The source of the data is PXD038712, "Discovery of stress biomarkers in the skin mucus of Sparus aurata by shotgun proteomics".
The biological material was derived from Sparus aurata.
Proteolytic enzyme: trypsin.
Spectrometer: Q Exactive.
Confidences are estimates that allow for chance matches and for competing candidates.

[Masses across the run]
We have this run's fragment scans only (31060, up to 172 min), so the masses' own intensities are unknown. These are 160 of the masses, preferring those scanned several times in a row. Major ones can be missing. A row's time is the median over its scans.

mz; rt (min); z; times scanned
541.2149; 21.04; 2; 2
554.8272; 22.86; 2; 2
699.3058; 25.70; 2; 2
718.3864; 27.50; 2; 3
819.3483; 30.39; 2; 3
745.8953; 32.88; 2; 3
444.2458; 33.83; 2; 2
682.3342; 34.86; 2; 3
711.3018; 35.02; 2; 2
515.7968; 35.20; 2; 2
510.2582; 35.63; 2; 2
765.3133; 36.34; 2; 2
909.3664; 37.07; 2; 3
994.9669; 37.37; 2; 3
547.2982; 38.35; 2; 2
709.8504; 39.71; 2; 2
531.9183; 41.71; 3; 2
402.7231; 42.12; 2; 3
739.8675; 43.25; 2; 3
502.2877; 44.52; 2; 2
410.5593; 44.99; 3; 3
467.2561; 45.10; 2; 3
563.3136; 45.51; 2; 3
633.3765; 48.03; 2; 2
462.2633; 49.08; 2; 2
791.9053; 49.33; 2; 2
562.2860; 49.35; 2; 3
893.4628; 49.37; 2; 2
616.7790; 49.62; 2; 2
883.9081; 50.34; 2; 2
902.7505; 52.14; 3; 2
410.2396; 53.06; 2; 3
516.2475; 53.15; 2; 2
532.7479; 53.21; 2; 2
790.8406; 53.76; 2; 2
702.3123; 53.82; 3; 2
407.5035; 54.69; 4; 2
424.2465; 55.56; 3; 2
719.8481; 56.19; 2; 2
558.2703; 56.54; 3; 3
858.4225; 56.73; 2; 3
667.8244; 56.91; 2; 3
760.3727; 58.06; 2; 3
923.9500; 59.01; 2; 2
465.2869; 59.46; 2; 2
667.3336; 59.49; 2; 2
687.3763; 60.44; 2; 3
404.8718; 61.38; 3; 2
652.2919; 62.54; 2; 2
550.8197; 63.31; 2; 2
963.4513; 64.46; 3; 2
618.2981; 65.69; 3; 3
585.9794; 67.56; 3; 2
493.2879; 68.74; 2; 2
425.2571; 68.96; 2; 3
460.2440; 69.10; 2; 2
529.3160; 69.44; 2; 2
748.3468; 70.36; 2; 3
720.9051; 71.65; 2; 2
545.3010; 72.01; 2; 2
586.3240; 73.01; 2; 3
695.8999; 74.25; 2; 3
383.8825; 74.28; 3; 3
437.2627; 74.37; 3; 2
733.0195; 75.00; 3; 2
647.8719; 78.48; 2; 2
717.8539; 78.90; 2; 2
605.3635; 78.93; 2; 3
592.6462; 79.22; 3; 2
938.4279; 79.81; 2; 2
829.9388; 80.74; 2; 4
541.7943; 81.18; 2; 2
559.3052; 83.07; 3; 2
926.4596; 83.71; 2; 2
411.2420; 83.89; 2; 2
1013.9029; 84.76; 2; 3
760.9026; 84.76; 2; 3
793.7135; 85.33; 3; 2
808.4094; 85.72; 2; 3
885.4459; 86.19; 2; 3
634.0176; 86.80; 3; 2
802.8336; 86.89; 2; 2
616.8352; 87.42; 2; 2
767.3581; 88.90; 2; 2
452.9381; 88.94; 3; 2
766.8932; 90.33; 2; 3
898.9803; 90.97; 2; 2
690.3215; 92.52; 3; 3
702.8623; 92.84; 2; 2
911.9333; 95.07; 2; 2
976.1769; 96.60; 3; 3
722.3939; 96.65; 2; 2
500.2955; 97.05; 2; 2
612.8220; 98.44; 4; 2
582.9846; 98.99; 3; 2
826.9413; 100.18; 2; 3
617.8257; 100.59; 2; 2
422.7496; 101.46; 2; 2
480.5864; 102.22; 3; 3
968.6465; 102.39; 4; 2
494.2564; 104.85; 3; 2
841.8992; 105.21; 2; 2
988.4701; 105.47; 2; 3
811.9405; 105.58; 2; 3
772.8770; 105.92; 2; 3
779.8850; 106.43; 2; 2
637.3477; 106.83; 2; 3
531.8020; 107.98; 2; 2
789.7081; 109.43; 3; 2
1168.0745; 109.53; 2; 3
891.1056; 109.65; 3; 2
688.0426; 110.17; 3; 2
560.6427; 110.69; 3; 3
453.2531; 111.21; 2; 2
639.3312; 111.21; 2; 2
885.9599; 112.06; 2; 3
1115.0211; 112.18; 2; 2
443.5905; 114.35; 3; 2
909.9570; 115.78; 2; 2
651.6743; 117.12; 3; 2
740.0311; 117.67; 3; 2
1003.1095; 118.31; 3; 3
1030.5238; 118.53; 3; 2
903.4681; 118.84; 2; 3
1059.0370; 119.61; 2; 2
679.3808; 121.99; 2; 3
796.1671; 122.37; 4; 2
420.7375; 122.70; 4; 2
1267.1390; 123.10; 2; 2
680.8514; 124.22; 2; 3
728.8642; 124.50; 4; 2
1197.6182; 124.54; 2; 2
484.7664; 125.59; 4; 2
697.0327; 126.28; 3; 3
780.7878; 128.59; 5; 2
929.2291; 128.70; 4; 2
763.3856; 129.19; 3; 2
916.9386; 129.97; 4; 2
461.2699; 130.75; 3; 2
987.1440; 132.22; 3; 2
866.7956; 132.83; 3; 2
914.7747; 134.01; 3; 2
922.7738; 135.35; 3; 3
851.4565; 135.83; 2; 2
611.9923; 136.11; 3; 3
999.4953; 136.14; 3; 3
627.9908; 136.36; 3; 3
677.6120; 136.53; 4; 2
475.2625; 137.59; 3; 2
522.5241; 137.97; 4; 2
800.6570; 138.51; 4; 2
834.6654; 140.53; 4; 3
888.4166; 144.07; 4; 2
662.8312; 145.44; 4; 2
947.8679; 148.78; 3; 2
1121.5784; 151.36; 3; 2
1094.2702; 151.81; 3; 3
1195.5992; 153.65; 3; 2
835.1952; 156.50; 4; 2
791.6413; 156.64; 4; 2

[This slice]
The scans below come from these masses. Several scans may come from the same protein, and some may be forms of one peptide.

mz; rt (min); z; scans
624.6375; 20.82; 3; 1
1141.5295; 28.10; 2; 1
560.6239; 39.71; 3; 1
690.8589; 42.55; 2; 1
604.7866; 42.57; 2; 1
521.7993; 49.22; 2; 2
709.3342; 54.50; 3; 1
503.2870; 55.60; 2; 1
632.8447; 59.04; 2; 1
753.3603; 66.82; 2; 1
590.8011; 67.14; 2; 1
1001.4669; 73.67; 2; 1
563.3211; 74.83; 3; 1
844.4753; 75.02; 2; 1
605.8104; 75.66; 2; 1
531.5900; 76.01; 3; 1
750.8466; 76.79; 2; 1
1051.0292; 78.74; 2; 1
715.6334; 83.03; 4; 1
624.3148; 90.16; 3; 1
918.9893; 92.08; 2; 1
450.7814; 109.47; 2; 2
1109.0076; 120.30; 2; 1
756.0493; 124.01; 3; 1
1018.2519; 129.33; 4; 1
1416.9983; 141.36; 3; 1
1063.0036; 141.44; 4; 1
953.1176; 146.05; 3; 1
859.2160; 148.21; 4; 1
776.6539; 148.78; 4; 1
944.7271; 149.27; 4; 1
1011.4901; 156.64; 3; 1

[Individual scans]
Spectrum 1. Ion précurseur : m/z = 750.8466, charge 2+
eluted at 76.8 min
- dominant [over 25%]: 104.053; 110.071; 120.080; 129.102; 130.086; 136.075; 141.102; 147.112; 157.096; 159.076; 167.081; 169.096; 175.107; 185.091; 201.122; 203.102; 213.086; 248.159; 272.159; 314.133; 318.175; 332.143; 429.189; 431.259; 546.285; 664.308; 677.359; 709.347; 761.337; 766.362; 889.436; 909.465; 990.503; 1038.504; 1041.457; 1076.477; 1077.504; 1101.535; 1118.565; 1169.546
First choice: TTEMETVYDLGNK 99%
From: RuvB-like helicase (RUVBL2, A0A671U7G8)
Annotated peaks: 147.11 [y1], 318.18 [y3], 431.26 [y4], 546.29 [y5], 709.35 [y6], 909.47 [y8], 1038.50 [y9], 1169.55 [y10], 203.10 [b2], 332.14 [b3], 129.10 [y1-H2O], 130.09 [y1-NH3], 185.09 [b2-H2O], 314.13 [b3-H2O], 175.11 [a2], 104.05 [imm. M], 136.08 [imm. Y]

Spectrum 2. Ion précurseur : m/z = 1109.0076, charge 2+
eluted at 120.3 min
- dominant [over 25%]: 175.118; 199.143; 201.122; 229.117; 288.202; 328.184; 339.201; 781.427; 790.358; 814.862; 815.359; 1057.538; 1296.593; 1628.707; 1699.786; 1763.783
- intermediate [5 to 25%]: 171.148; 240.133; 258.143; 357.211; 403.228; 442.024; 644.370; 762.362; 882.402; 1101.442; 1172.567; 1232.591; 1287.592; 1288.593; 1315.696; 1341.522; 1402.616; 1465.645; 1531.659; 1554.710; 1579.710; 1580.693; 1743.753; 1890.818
First choice: EVVFNPEDDDFEHQLDLR 99%
From: Nucleophosmin 1a (npm1a, A0A671TUQ4)
Annotated peaks: 175.12 [y1], 288.20 [y2], 403.23 [y3], 644.37 [y5], 781.43 [y6], 1057.54 [y8], 1172.57 [y9], 1287.59 [y10], 1402.62 [y11], 1531.66 [y12], 1628.71 [y13], 814.86 [y13++], 229.12 [b2], 328.18 [b3], 201.12 [a2], 171.15 [int(VV-CO)], 199.14 [int(VV)], 815.36 [y13++ 13C], 1288.59 [y10 13C]

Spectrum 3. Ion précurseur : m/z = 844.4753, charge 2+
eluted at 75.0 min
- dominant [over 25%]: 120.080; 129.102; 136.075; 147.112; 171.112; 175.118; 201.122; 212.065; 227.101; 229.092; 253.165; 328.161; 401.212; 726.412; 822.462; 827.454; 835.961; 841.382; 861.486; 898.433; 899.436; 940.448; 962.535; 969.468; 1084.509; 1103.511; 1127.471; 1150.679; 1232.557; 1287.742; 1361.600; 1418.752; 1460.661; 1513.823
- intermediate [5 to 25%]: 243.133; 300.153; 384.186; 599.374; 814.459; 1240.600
First choice: LREVVETPLLHPER 90%
From: 26S proteasome regulatory subunit 7 (PSMC2, A0A671YF28)
Annotated peaks: 175.12 [y1], 401.21 [y3], 861.49 [y7], 962.54 [y8], 1418.75 [y12], 726.41 [b6], 827.45 [b7], 1150.68 [b10], 1287.74 [b11], 1513.82 [b13], 384.19 [y3-NH3], 253.17 [b2-NH3], 835.96 [parent-NH3++]

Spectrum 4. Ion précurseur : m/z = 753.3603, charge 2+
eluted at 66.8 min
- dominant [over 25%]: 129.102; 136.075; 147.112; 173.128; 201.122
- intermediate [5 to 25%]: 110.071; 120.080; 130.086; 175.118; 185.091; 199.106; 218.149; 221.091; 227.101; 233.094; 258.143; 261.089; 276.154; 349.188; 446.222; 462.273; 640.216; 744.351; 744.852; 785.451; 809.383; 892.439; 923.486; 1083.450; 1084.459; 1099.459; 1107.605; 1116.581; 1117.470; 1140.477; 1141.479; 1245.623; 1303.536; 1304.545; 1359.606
First choice: EMEEELRAEIEK 90%
From: AIG1-type G domain-containing protein (A0A671V5X9)
Annotated peaks: 147.11 [y1], 276.15 [y2], 1116.58 [y9], 1245.62 [y10], 261.09 [b2], 1117.47 [b9], 1359.61 [b11], 129.10 [y1-H2O], 130.09 [y1-NH3], 258.14 [y2-H2O], 1099.46 [b9-H2O], 233.09 [a2], 744.35 [parent-H2O++], 744.85 [parent-H2O++ 13C]
Looks chimeric with: TVYGGGC(cam)SEMLMAK, charge 2, m/z 752.34; its peaks: 201.12 [b2], 218.15 [y2], 349.19 [y3], 462.27 [y4], 809.38 [y7], 1083.45 [y10], 1140.48 [y11], 1303.54 [y12]

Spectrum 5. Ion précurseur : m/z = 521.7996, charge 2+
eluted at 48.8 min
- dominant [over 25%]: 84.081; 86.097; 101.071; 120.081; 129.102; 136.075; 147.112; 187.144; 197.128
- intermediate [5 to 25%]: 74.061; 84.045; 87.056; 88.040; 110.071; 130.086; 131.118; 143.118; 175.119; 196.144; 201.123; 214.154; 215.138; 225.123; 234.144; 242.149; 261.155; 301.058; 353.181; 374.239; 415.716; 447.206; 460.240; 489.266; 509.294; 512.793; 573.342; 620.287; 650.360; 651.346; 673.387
First choice: QLQAIDLNK 99%
From: Signal recognition particle subunit SRP72 (SRP72, A0A671UWD8)
Annotated peaks: 147.11 [y1], 261.16 [y2], 374.24 [y3], 489.27 [y4], 673.39 [y6], 242.15 [b2], 129.10 [y1-H2O], 130.09 [y1-NH3], 225.12 [b2-NH3], 353.18 [b3-NH3], 651.35 [b6-H2O], 101.07 [a1], 214.15 [a2], 512.79 [parent-H2O++], 84.05 [imm. Q-NH3], 84.08 [imm. K-NH3], 86.10 [imm. L/I], 87.06 [imm. N], 88.04 [imm. D]

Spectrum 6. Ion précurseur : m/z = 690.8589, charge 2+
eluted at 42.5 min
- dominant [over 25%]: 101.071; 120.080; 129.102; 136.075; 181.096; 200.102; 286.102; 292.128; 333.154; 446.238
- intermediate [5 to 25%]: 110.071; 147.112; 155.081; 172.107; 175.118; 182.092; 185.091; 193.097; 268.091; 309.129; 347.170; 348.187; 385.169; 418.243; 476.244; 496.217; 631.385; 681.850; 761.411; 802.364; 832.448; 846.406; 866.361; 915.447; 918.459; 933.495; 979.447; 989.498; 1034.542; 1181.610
First choice: QAFTTAATLQSNK 99%
From: TBC1 domain family member 4 (TBC1D4, A0A671USY2)
Annotated peaks: 147.11 [y1], 348.19 [y3], 476.24 [y4], 761.41 [y7], 832.45 [y8], 933.50 [y9], 1034.54 [y10], 1181.61 [y11], 200.10 [b2], 347.17 [b3], 129.10 [y1-H2O], 182.09 [b2-H2O], 101.07 [a1], 172.11 [a2], 681.85 [parent-H2O++], 120.08 [imm. F]

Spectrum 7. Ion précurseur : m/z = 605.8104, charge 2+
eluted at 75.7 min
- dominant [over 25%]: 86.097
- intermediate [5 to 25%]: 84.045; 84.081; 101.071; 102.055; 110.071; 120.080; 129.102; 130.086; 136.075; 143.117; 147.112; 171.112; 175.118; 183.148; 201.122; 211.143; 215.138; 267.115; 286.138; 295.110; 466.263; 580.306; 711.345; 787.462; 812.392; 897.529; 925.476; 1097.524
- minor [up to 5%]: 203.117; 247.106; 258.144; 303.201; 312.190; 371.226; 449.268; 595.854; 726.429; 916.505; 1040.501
First choice: IGDLTMNYGVK 99%
From: Globoside alpha-1,3-N-acetylgalactosaminyltransferase 1-like (LOC115580400, A0A671YBV5)
Annotated peaks: 147.11 [y1], 303.20 [y3], 466.26 [y4], 580.31 [y5], 711.35 [y6], 812.39 [y7], 925.48 [y8], 1040.50 [y9], 1097.52 [y10], 171.11 [b2], 286.14 [b3], 129.10 [y1-H2O], 130.09 [y1-NH3], 143.12 [a2], 258.14 [a3], 215.14 [int(LT)], 84.08 [imm. K-NH3], 86.10 [imm. L/I], 136.08 [imm. Y]

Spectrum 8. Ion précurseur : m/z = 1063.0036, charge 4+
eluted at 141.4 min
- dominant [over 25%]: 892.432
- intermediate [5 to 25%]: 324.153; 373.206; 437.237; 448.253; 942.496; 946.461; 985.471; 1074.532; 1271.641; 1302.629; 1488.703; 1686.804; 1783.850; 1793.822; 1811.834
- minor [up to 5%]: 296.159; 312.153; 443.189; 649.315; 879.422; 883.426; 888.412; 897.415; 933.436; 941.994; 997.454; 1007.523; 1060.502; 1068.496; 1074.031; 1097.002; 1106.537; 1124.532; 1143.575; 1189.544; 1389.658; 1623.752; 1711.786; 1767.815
First choice: LGDDSFEQLRVESFSTPPELPDVMKPQDSGSTANEQAVQ 60%
From: Elongin-B (elob, A0A671YFT1), if the peptide is right
Annotated peaks: 1389.66 [b12], 1623.75 [b14], 1811.83 [b16], 1124.53 [b20++], 1793.82 [b16-H2O], 897.42 [b16-H2O++], 1686.80 [b31-NH3++], 1783.85 [a16]

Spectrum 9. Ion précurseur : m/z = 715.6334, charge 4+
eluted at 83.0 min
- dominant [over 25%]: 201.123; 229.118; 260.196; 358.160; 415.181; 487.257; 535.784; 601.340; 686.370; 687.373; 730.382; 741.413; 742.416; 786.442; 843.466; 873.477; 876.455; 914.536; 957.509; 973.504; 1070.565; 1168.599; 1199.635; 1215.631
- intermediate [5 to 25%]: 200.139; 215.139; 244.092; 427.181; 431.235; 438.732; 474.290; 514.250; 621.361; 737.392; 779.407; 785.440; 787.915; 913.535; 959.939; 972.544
First choice: unidentified

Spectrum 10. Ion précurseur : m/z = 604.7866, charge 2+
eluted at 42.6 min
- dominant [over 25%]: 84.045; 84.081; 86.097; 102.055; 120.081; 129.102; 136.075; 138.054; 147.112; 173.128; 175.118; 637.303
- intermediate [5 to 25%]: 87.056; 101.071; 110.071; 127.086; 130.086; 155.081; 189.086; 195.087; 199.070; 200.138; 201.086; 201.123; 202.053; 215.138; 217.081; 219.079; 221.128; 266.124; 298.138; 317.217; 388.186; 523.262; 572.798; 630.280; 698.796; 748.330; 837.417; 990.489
First choice: AM(ox)GEEC(cam)VVGIK 90%
From: Eukaryotic translation initiation factor 5A (eif5a2, A0A671YTM4)
Annotated peaks: 147.11 [y1], 317.22 [y3], 990.49 [y9], 219.08 [b2], 129.10 [y1-H2O], 130.09 [y1-NH3], 155.08 [b2-CH4SO], 84.05 [imm. E-H2O], 84.08 [imm. K-NH3], 86.10 [imm. L/I], 102.06 [imm. E]

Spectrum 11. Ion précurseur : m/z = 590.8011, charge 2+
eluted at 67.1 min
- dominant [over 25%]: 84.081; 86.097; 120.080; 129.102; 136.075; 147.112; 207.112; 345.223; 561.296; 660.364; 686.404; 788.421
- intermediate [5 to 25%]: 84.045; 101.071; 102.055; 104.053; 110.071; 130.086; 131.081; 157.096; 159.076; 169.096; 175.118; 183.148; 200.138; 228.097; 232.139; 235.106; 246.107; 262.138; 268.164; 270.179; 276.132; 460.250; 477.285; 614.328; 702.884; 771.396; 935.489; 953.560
First choice: TGSFQVTDLGR 99%
From: U5 small nuclear ribonucleoprotein 200 kDa helicase (SNRNP200, A0A671XRR3)
Annotated peaks: 175.12 [y1], 232.14 [y2], 345.22 [y3], 460.25 [y4], 561.30 [y5], 660.36 [y6], 788.42 [y7], 935.49 [y8], 159.08 [b2], 246.11 [b3], 771.40 [y7-NH3], 228.10 [b3-H2O], 131.08 [a2], 207.11 [int(SF-CO)], 235.11 [int(SF)], 276.13 [int(FQ)], 84.05 [imm. Q-NH3], 86.10 [imm. L/I], 101.07 [imm. Q], 120.08 [imm. F]

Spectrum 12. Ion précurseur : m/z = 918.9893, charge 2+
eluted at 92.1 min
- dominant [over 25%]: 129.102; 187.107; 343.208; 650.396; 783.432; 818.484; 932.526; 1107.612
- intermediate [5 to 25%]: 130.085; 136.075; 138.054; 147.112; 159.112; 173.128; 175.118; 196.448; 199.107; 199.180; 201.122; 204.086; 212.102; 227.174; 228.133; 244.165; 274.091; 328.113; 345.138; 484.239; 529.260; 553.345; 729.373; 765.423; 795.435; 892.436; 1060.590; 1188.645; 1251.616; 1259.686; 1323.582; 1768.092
First choice: SVLDYAQQNPAPPIPAR 90%
From: Unconventional myosin-VI (MYO6, A0A671USU8)
Annotated peaks: 175.12 [y1], 343.21 [y3], 553.35 [y5], 650.40 [y6], 818.48 [y8], 932.53 [y9], 1060.59 [y10], 1188.65 [y11], 1259.69 [y12], 187.11 [b2], 159.11 [a2], 212.10 [int(NP)], 136.08 [imm. Y]

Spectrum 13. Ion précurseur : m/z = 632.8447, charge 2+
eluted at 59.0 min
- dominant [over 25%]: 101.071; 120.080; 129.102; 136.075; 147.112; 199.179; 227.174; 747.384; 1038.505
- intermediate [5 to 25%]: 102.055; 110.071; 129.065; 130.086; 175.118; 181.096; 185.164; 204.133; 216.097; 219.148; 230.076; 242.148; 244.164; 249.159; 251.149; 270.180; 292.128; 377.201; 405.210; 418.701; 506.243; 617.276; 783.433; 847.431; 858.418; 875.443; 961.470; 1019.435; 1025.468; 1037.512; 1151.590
First choice: ILYQLQETEK 99%
From: U5 small nuclear ribonucleoprotein 200 kDa helicase (SNRNP200, A0A671XRR3)
Annotated peaks: 147.11 [y1], 377.20 [y3], 506.24 [y4], 747.38 [y6], 875.44 [y7], 1038.51 [y8], 1151.59 [y9], 227.17 [b2], 129.10 [y1-H2O], 130.09 [y1-NH3], 617.28 [y5-NH3], 858.42 [y7-NH3], 199.18 [a2], 242.15 [int(QL)], 292.13 [int(YQ)], 405.21 [int(LYQ)], 101.07 [imm. Q], 102.06 [imm. E], 136.08 [imm. Y]

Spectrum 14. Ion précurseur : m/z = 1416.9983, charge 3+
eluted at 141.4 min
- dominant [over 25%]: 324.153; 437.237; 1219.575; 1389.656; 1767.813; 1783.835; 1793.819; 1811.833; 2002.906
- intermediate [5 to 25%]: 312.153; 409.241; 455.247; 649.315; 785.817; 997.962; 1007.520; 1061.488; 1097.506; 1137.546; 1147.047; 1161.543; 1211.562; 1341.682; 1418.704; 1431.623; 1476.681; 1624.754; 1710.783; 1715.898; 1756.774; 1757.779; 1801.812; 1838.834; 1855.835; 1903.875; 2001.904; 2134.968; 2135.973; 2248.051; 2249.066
First choice: LGDDSFEQLRVESFSTPPELPDVMKPQDSGSTANEQAVQ 60%
From: Elongin-B (elob, A0A671YFT1), if the peptide is right
Annotated peaks: 1431.62 [y14], 2001.90 [y19], 1219.58 [y23++], 1161.54 [b10], 1389.66 [b12], 1476.68 [b13], 1710.78 [b15], 1811.83 [b16], 2134.97 [b19], 2248.05 [b20], 1793.82 [b16-H2O], 1783.84 [a16], 312.15 [int(PDV)], 324.15 [int(PPE)], 437.24 [int(PPEL)], 649.32 [int(PPELPD)], 2002.91 [y19 13C], 2135.97 [b19 13C], 2249.07 [b20 13C]

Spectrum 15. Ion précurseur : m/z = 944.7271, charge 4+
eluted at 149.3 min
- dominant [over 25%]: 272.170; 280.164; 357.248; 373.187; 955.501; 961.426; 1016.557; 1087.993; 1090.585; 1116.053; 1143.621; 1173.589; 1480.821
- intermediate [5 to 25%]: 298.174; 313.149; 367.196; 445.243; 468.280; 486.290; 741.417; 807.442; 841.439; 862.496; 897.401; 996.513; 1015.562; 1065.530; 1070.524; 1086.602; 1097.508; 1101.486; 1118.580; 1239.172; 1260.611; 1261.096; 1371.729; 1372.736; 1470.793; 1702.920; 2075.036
First choice: (ac)-MEDGKPVWAPHPSDGFQLGTIVDIGADSLTIEPLK 90%
From: Unconventional myosin-VI (MYO6, A0A671USU8)
Annotated peaks: 357.25 [y3], 486.29 [y4], 1015.56 [y9], 1086.60 [y10], 1143.62 [y11], 1371.73 [y13], 1470.79 [y14], 897.40 [b16++], 961.43 [b17++], 468.28 [y4-H2O], 1087.99 [b20-H2O++], 1372.74 [y13 13C]

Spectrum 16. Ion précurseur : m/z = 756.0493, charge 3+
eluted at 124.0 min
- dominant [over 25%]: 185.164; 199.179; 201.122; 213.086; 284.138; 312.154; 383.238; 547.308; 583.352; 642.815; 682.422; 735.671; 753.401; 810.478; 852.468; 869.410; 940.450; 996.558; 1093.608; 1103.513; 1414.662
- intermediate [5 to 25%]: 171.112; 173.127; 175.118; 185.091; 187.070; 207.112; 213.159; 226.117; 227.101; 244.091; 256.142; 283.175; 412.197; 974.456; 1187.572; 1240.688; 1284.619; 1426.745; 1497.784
First choice: GFGHIGIAVPDVYAAC(cam)DTFKK 90%
From: Lactoylglutathione lyase (GLO1, A0A671U0Q2)
Annotated peaks: 869.41 [y7], 940.45 [y8], 1103.51 [y9], 1414.66 [y12], 753.40 [b8], 852.47 [b9]

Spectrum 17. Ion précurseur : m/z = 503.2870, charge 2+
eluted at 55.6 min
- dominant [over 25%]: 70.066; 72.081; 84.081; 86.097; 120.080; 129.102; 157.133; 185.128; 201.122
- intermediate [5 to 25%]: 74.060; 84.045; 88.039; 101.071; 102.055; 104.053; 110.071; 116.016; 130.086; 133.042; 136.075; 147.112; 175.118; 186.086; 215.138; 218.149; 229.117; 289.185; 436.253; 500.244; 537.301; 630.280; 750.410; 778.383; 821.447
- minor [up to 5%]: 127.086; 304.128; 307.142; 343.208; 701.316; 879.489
First choice: ALANVTFAAK 90%
From: BAR/IMD domain-containing adapter protein 2 (BAIAP2, A0A671Z0D5)
Annotated peaks: 147.11 [y1], 218.15 [y2], 289.19 [y3], 436.25 [y4], 537.30 [y5], 750.41 [y7], 821.45 [y8], 185.13 [b2], 129.10 [y1-H2O], 130.09 [y1-NH3], 201.12 [y2-NH3], 157.13 [a2], 186.09 [int(AN)], 72.08 [imm. V], 74.06 [imm. T], 84.08 [imm. K-NH3], 86.10 [imm. L/I], 120.08 [imm. F]

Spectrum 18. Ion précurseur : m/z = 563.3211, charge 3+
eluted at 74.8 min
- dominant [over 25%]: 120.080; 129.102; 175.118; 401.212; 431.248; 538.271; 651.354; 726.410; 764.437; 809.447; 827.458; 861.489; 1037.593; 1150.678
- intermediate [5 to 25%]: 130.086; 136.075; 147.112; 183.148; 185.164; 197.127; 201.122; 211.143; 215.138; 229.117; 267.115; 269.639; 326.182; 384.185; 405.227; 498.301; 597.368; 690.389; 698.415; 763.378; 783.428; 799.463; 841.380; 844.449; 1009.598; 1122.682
Same neutral mass as scan 3, at another charge and at about the same time. The peaks in common include that scan's b6, b7, b10, y1, y3 and y7.
First choice: LREVVETPLLHPER 99%
From: 26S proteasome regulatory subunit 7 (PSMC2, A0A671YF28)
Annotated peaks: 175.12 [y1], 401.21 [y3], 538.27 [y4], 269.64 [y4++], 651.35 [y5], 326.18 [y5++], 764.44 [y6], 861.49 [y7], 431.25 [y7++], 498.30 [b4], 597.37 [b5], 726.41 [b6], 827.46 [b7], 1037.59 [b9], 1150.68 [b10], 384.19 [y3-NH3], 809.45 [b7-H2O], 405.23 [b7-H2O++], 698.42 [a6], 799.46 [a7], 1009.60 [a9], 1122.68 [a10], 183.15 [int(PL-CO)], 201.12 [int(EV-CO)], 211.14 [int(PL)], 229.12 [int(EV)]

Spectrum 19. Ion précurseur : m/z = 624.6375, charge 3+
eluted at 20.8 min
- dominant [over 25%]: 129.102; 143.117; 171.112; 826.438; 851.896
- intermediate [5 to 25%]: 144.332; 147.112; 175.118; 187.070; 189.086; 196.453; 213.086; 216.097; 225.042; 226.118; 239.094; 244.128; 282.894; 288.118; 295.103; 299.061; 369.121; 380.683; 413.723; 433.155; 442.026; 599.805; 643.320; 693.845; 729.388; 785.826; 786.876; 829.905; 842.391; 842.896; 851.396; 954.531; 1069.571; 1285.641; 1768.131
First choice: not identified

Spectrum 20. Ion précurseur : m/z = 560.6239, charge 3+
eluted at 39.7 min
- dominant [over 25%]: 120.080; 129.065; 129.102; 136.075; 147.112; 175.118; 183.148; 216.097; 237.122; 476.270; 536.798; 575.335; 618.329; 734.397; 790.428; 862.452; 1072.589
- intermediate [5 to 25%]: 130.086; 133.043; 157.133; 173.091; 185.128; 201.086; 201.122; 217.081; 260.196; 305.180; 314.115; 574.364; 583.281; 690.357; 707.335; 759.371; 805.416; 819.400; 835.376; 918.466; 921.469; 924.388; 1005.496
First choice: GASQTYPIQC(cam)SALRK 98%
From: Eukaryotic translation initiation factor 5A (eif5a2, A0A671YTM4)
Annotated peaks: 147.11 [y1], 574.36 [y5], 734.40 [y6], 862.45 [y7], 1072.59 [y9], 536.80 [y9++], 618.33 [y10++], 129.07 [b2], 216.10 [b3], 129.10 [y1-H2O], 130.09 [y1-NH3], 157.13 [int(AL-CO)], 185.13 [int(AL)], 133.04 [imm. C(cam)], 136.08 [imm. Y]

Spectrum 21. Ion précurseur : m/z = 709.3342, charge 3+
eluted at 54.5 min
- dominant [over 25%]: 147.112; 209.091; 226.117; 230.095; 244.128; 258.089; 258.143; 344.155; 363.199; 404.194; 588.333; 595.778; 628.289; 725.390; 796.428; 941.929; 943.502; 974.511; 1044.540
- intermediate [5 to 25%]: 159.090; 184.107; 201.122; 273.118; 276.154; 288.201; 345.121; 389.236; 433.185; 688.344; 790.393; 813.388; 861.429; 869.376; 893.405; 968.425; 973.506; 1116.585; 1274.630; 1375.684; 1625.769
First choice: DKPC(cam)SYTTETFAHAQIEK 99%
From: AIG1-type G domain-containing protein (A0A671V5X9)
Annotated peaks: 147.11 [y1], 276.15 [y2], 389.24 [y3], 588.33 [y5], 725.39 [y6], 363.20 [y6++], 796.43 [y7], 943.50 [y8], 1044.54 [y9], 1274.63 [y11], 1375.68 [y12], 688.34 [y12++], 1625.77 [y14], 813.39 [y14++], 893.41 [y15++], 941.93 [y16++], 628.29 [y16+++], 244.13 [b2], 869.38 [b15++], 258.14 [y2-H2O], 226.12 [b2-H2O], 230.10 [int(PC(cam)-CO)], 258.09 [int(PC(cam))], 345.12 [int(PC(cam)S)]

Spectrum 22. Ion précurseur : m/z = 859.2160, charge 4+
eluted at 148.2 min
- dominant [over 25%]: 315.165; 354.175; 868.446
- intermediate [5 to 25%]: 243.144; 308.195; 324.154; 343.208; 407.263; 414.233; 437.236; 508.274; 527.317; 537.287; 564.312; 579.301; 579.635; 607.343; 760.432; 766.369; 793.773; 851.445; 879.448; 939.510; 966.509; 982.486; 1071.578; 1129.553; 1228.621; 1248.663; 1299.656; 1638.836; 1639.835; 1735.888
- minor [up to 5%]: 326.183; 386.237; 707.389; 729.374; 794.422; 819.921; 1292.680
First choice: SNLVISDPIPGAQPLPVPPELAVFMGSGLGHPAR 99%
From: BAR/IMD domain-containing adapter protein 2 (BAIAP2, A0A671Z0D5)
Annotated peaks: 343.21 [y3], 537.29 [y5], 707.39 [y7], 794.42 [y8], 851.45 [y9], 982.49 [y10], 1129.55 [y11], 1228.62 [y12], 1299.66 [y13], 1638.84 [y16], 819.92 [y16++], 1735.89 [y17], 868.45 [y17++], 579.30 [y17+++], 966.51 [y19++], 1071.58 [y21++], 315.17 [b3], 414.23 [b4], 527.32 [b5], 729.37 [b7], 939.51 [b9], 1292.68 [b13], 326.18 [y3-NH3], 386.24 [a4], 308.20 [int(PIP)], 324.15 [int(PPE)], 354.18 [int(PGAQ)], 407.26 [int(PLPV)], 437.24 [int(PPEL)], 508.27 [int(PPELA)], 564.31 [int(PIPGAQ)], 607.34 [int(PPELAV)], 579.64 [y17+++ 13C], 1639.84 [y16 13C]

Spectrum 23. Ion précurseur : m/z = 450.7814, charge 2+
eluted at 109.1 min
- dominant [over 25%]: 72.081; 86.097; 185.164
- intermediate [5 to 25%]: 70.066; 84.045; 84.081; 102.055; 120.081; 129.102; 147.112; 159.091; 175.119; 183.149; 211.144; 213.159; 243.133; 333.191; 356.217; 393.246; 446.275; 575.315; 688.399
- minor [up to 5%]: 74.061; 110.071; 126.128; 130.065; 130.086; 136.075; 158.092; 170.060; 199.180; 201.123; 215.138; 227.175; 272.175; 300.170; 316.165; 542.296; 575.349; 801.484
First choice: VILELWK 99%
From: Nucleophosmin 1a (npm1a, A0A671TUQ4)
Annotated peaks: 147.11 [y1], 333.19 [y2], 446.28 [y3], 575.32 [y4], 688.40 [y5], 801.48 [y6], 213.16 [b2], 129.10 [y1-H2O], 130.09 [y1-NH3], 316.17 [y2-NH3], 185.16 [a2], 199.18 [int(IL-CO)], 215.14 [int(LE-CO)], 227.18 [int(IL)], 243.13 [int(LE)], 272.18 [int(LW-CO)], 300.17 [int(LW)], 356.22 [int(ILE)], 542.30 [int(LELW)], 72.08 [imm. V], 84.05 [imm. E-H2O], 84.08 [imm. K-NH3], 86.10 [imm. L/I], 102.06 [imm. E], 159.09 [imm. W]

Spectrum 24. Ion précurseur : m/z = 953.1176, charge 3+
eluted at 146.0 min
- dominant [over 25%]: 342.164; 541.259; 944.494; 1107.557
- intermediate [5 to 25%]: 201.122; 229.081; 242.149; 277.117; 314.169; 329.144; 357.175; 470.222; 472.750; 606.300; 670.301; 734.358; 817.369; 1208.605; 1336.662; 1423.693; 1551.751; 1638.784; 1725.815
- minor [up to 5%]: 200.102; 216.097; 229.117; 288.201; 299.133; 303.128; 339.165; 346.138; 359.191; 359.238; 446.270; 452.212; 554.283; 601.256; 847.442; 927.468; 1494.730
First choice: (ac)-ADLQAEFESVSSGASQTYPIQC(cam)SALR 99%
From: Eukaryotic translation initiation factor 5A (eif5a2, A0A671YTM4)
Annotated peaks: 288.20 [y2], 359.24 [y3], 446.27 [y4], 606.30 [y5], 734.36 [y6], 847.44 [y7], 944.49 [y8], 472.75 [y8++], 1107.56 [y9], 554.28 [y9++], 1208.61 [y10], 1336.66 [y11], 1423.69 [y12], 1494.73 [y13], 1551.75 [y14], 1638.78 [y15], 1725.82 [y16], 229.08 [b2], 342.16 [b3], 470.22 [b4], 541.26 [b5], 670.30 [b6], 817.37 [b7], 927.47 [y8-NH3], 452.21 [b4-H2O], 314.17 [a3], 200.10 [int(QA)], 201.12 [int(DL-CO)], 216.10 [int(SQ)], 229.12 [int(DL)], 242.15 [int(LQ)], 277.12 [int(EF)], 303.13 [int(SSGA)], 329.14 [int(QAE)], 357.18 [int(DLQ)]

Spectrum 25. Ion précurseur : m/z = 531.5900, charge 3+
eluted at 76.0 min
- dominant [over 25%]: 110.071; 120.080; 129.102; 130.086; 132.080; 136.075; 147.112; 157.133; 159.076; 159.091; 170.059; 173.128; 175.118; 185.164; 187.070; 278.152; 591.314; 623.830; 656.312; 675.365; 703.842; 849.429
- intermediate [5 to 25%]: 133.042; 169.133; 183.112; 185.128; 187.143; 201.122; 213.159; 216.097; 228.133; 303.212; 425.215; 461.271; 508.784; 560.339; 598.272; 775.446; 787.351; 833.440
First choice: WTRPDMMDVTNVK 99%
From: Leukocyte elastase inhibitor (LOC115569725, A0A671Z2S9)
Annotated peaks: 147.11 [y1], 461.27 [y4], 560.34 [y5], 675.37 [y6], 703.84 [y12++], 656.31 [b5], 787.35 [b6], 129.10 [y1-H2O], 130.09 [y1-NH3], 159.09 [imm. W]

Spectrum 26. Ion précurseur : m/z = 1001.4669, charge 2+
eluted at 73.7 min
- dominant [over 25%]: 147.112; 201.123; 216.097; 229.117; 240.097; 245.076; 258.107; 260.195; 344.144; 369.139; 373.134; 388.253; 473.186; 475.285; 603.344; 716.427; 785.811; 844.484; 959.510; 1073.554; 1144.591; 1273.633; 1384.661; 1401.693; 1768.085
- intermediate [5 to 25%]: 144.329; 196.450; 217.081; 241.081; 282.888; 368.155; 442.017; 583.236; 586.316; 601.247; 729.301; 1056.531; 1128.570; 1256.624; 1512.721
First choice: DLDEQQEANDQLQSQLK 99%
From: Cingulin like 1 (CGNL1, A0A671YK15)
Annotated peaks: 147.11 [y1], 260.20 [y2], 388.25 [y3], 475.29 [y4], 603.34 [y5], 716.43 [y6], 844.48 [y7], 959.51 [y8], 1073.55 [y9], 1144.59 [y10], 1273.63 [y11], 1401.69 [y12], 229.12 [b2], 344.14 [b3], 473.19 [b4], 601.25 [b5], 729.30 [b6], 586.32 [y5-NH3], 1056.53 [y9-NH3], 1384.66 [y12-NH3], 1512.72 [y13-NH3], 583.24 [b5-H2O], 201.12 [a2], 216.10 [int(QS)], 217.08 [int(DE-CO)], 240.10 [int(EQ-H2O)], 245.08 [int(DE)], 258.11 [int(EQ)], 373.13 [int(DEQ)]

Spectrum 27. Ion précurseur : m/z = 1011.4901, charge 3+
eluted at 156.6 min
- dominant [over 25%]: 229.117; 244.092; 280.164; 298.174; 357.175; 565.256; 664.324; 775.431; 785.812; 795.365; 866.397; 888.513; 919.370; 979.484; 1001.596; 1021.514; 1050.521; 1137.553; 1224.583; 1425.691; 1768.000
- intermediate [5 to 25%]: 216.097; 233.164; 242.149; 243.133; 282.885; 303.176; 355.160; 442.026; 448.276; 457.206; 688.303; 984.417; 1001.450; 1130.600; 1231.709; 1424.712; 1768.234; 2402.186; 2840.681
First choice: LSDNDATANVFYSPLSISSALAMVMMGAR 90%
From: Leukocyte elastase inhibitor (LOC115569725, A0A671Z2S9)
Annotated peaks: 303.18 [y3], 565.26 [y5], 664.32 [y6], 795.37 [y7], 866.40 [y8], 979.48 [y9], 1050.52 [y10], 1137.55 [y11], 1224.58 [y12], 1424.71 [y14], 1001.45 [b10], 984.42 [b10-NH3], 280.16 [int(SPL-H2O)], 298.17 [int(SPL)]

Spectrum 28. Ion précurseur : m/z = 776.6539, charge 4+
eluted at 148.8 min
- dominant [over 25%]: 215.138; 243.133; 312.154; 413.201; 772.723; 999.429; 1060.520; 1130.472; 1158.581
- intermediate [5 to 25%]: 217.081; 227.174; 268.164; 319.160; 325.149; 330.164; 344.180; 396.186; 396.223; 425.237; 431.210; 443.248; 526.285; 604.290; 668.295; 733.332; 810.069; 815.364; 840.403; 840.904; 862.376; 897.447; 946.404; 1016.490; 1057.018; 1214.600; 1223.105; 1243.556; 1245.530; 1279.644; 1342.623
First choice: unassigned

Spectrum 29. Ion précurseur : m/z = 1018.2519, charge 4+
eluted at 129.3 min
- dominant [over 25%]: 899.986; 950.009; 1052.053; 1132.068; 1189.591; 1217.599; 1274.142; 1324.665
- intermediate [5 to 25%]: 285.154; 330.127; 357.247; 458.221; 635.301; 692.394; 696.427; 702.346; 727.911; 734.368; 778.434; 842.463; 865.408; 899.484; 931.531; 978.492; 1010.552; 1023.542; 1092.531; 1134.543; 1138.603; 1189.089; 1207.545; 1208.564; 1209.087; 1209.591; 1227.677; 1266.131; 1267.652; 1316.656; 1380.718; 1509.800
First choice: LYKDDVMLNDSQTLGNC(cam)GFTNQTARPQAPATVGLAFR 99%
From: Elongin-B (elob, A0A671YFT1)
Annotated peaks: 931.53 [y9], 1227.68 [y12], 692.39 [y13++], 727.91 [y14++], 778.43 [y15++], 842.46 [y16++], 899.48 [y17++], 950.01 [y18++], 1023.54 [y19++], 1052.05 [y20++], 1132.07 [y21++], 1189.09 [y22++], 1217.60 [y23++], 1274.14 [y24++], 1324.67 [y25++], 635.30 [b5], 734.37 [b6], 865.41 [b7], 978.49 [b8], 1092.53 [b9], 1209.09 [y23-NH3++], 285.15 [int(LGN)], 330.13 [int(DDV)], 458.22 [int(KDDV)], 899.99 [y17++ 13C], 1189.59 [y22++ 13C], 1209.59 [y23-NH3++ 13C]

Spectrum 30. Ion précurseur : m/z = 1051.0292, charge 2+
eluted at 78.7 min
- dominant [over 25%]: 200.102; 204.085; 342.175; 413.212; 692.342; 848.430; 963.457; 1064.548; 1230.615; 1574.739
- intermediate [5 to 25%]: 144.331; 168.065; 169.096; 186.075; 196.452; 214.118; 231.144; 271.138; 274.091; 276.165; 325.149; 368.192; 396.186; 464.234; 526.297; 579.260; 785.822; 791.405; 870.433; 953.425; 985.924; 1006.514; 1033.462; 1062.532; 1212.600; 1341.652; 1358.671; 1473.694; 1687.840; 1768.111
First choice: no reliable match

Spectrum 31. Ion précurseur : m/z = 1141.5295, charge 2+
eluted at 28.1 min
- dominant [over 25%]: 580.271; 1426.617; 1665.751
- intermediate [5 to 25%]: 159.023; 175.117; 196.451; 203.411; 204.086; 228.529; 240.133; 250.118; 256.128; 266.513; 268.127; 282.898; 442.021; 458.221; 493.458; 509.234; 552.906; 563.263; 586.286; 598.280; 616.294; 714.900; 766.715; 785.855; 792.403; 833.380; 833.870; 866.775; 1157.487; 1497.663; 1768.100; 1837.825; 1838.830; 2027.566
First choice: unknown

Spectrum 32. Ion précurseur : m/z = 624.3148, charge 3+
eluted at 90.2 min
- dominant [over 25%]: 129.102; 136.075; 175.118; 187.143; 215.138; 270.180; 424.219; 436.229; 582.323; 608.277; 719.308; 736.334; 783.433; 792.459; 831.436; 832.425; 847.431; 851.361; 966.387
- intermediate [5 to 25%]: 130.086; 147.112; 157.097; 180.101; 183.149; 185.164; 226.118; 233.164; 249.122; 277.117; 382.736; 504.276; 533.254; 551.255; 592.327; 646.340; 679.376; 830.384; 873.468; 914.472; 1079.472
First choice: AGPLKDPLLDDQGDFNR 99%
From: Unconventional myosin-VI (MYO6, A0A671USU8)
Annotated peaks: 175.12 [y1], 436.23 [y3], 551.26 [y4], 608.28 [y5], 736.33 [y6], 851.36 [y7], 966.39 [y8], 1079.47 [y9], 226.12 [b3], 582.32 [b6], 679.38 [b7], 792.46 [b8], 719.31 [y6-NH3]

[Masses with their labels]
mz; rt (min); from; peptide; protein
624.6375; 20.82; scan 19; not assigned; -
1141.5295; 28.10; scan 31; not assigned; -
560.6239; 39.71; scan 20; GASQTYPIQC(cam)SALRK; eif5a2
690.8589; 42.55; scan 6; QAFTTAATLQSNK; TBC1D4
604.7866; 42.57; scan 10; AM(ox)GEEC(cam)VVGIK; eif5a2
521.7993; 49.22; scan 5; QLQAIDLNK; SRP72
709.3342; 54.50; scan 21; DKPC(cam)SYTTETFAHAQIEK; AIG1-type G domain-containing protein (A0A671V5X9)
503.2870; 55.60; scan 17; ALANVTFAAK; BAIAP2
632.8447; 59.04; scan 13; ILYQLQETEK; SNRNP200
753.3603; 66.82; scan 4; EMEEELRAEIEK; AIG1-type G domain-containing protein (A0A671V5X9)
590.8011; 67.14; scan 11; TGSFQVTDLGR; SNRNP200
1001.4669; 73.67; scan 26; DLDEQQEANDQLQSQLK; CGNL1
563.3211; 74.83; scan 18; LREVVETPLLHPER; PSMC2
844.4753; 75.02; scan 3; LREVVETPLLHPER; PSMC2
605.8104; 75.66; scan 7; IGDLTMNYGVK; Globoside alpha-1,3-N-acetylgalactosaminyltransferase 1-like (A0A671YBV5)
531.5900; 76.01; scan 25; WTRPDMMDVTNVK; Leukocyte elastase inhibitor (A0A671Z2S9)
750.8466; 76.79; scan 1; TTEMETVYDLGNK; RUVBL2
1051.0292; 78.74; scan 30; not assigned; -
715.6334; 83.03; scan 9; not assigned; -
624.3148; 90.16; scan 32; AGPLKDPLLDDQGDFNR; MYO6
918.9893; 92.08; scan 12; SVLDYAQQNPAPPIPAR; MYO6
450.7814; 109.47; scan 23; VILELWK; npm1a
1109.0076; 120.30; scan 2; EVVFNPEDDDFEHQLDLR; npm1a
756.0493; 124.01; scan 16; GFGHIGIAVPDVYAAC(cam)DTFKK; GLO1
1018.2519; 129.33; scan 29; LYKDDVMLNDSQTLGNC(cam)GFTNQTARPQAPATVGLAFR; elob
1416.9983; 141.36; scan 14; LGDDSFEQLRVESFSTPPELPDVMKPQDSGSTANEQAVQ (uncertain); elob, if the peptide is right
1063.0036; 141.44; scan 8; LGDDSFEQLRVESFSTPPELPDVMKPQDSGSTANEQAVQ (uncertain); elob, if the peptide is right
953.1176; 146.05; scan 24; (ac)-ADLQAEFESVSSGASQTYPIQC(cam)SALR; eif5a2
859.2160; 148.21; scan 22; SNLVISDPIPGAQPLPVPPELAVFMGSGLGHPAR; BAIAP2
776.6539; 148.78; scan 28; not assigned; -
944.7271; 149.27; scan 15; (ac)-MEDGKPVWAPHPSDGFQLGTIVDIGADSLTIEPLK; MYO6
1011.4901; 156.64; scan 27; LSDNDATANVFYSPLSISSALAMVMMGAR; Leukocyte elastase inhibitor (A0A671Z2S9)

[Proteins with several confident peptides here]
- Scans 2 and 23: 2 peptides of Nucleophosmin 1a (npm1a, A0A671TUQ4). These scans cover residues 25-42 and 283-289 of its 299 residues.
- Scans 4 and 21: 2 peptides of AIG1-type G domain-containing protein (A0A671V5X9). These scans cover residues 377-394 and 819-830 of its 1410 residues.
- Scans 10, 20 and 24: 3 peptides of Eukaryotic translation initiation factor 5A (eif5a2, A0A671YTM4). These scans cover residues 2-28 and 141-151 of its 154 residues.
- Scans 11 and 13: 2 peptides of U5 small nuclear ribonucleoprotein 200 kDa helicase (SNRNP200, A0A671XRR3). These scans cover residues 359-368 and 974-984 of its 2136 residues.
- Scans 12, 15 and 32: 3 peptides of Unconventional myosin-VI (MYO6, A0A671USU8). These scans cover residues 1-35, 303-319 and 1125-1141 of its 1268 residues.
- Scans 17 and 22: 2 peptides of BAR/IMD domain-containing adapter protein 2 (BAIAP2, A0A671Z0D5). These scans cover residues 47-56 and 269-302 of its 555 residues.
- Scans 25 and 27: 2 peptides of Leukocyte elastase inhibitor (LOC115569725, A0A671Z2S9). These scans cover residues 22-50 and 262-274 of its 388 residues.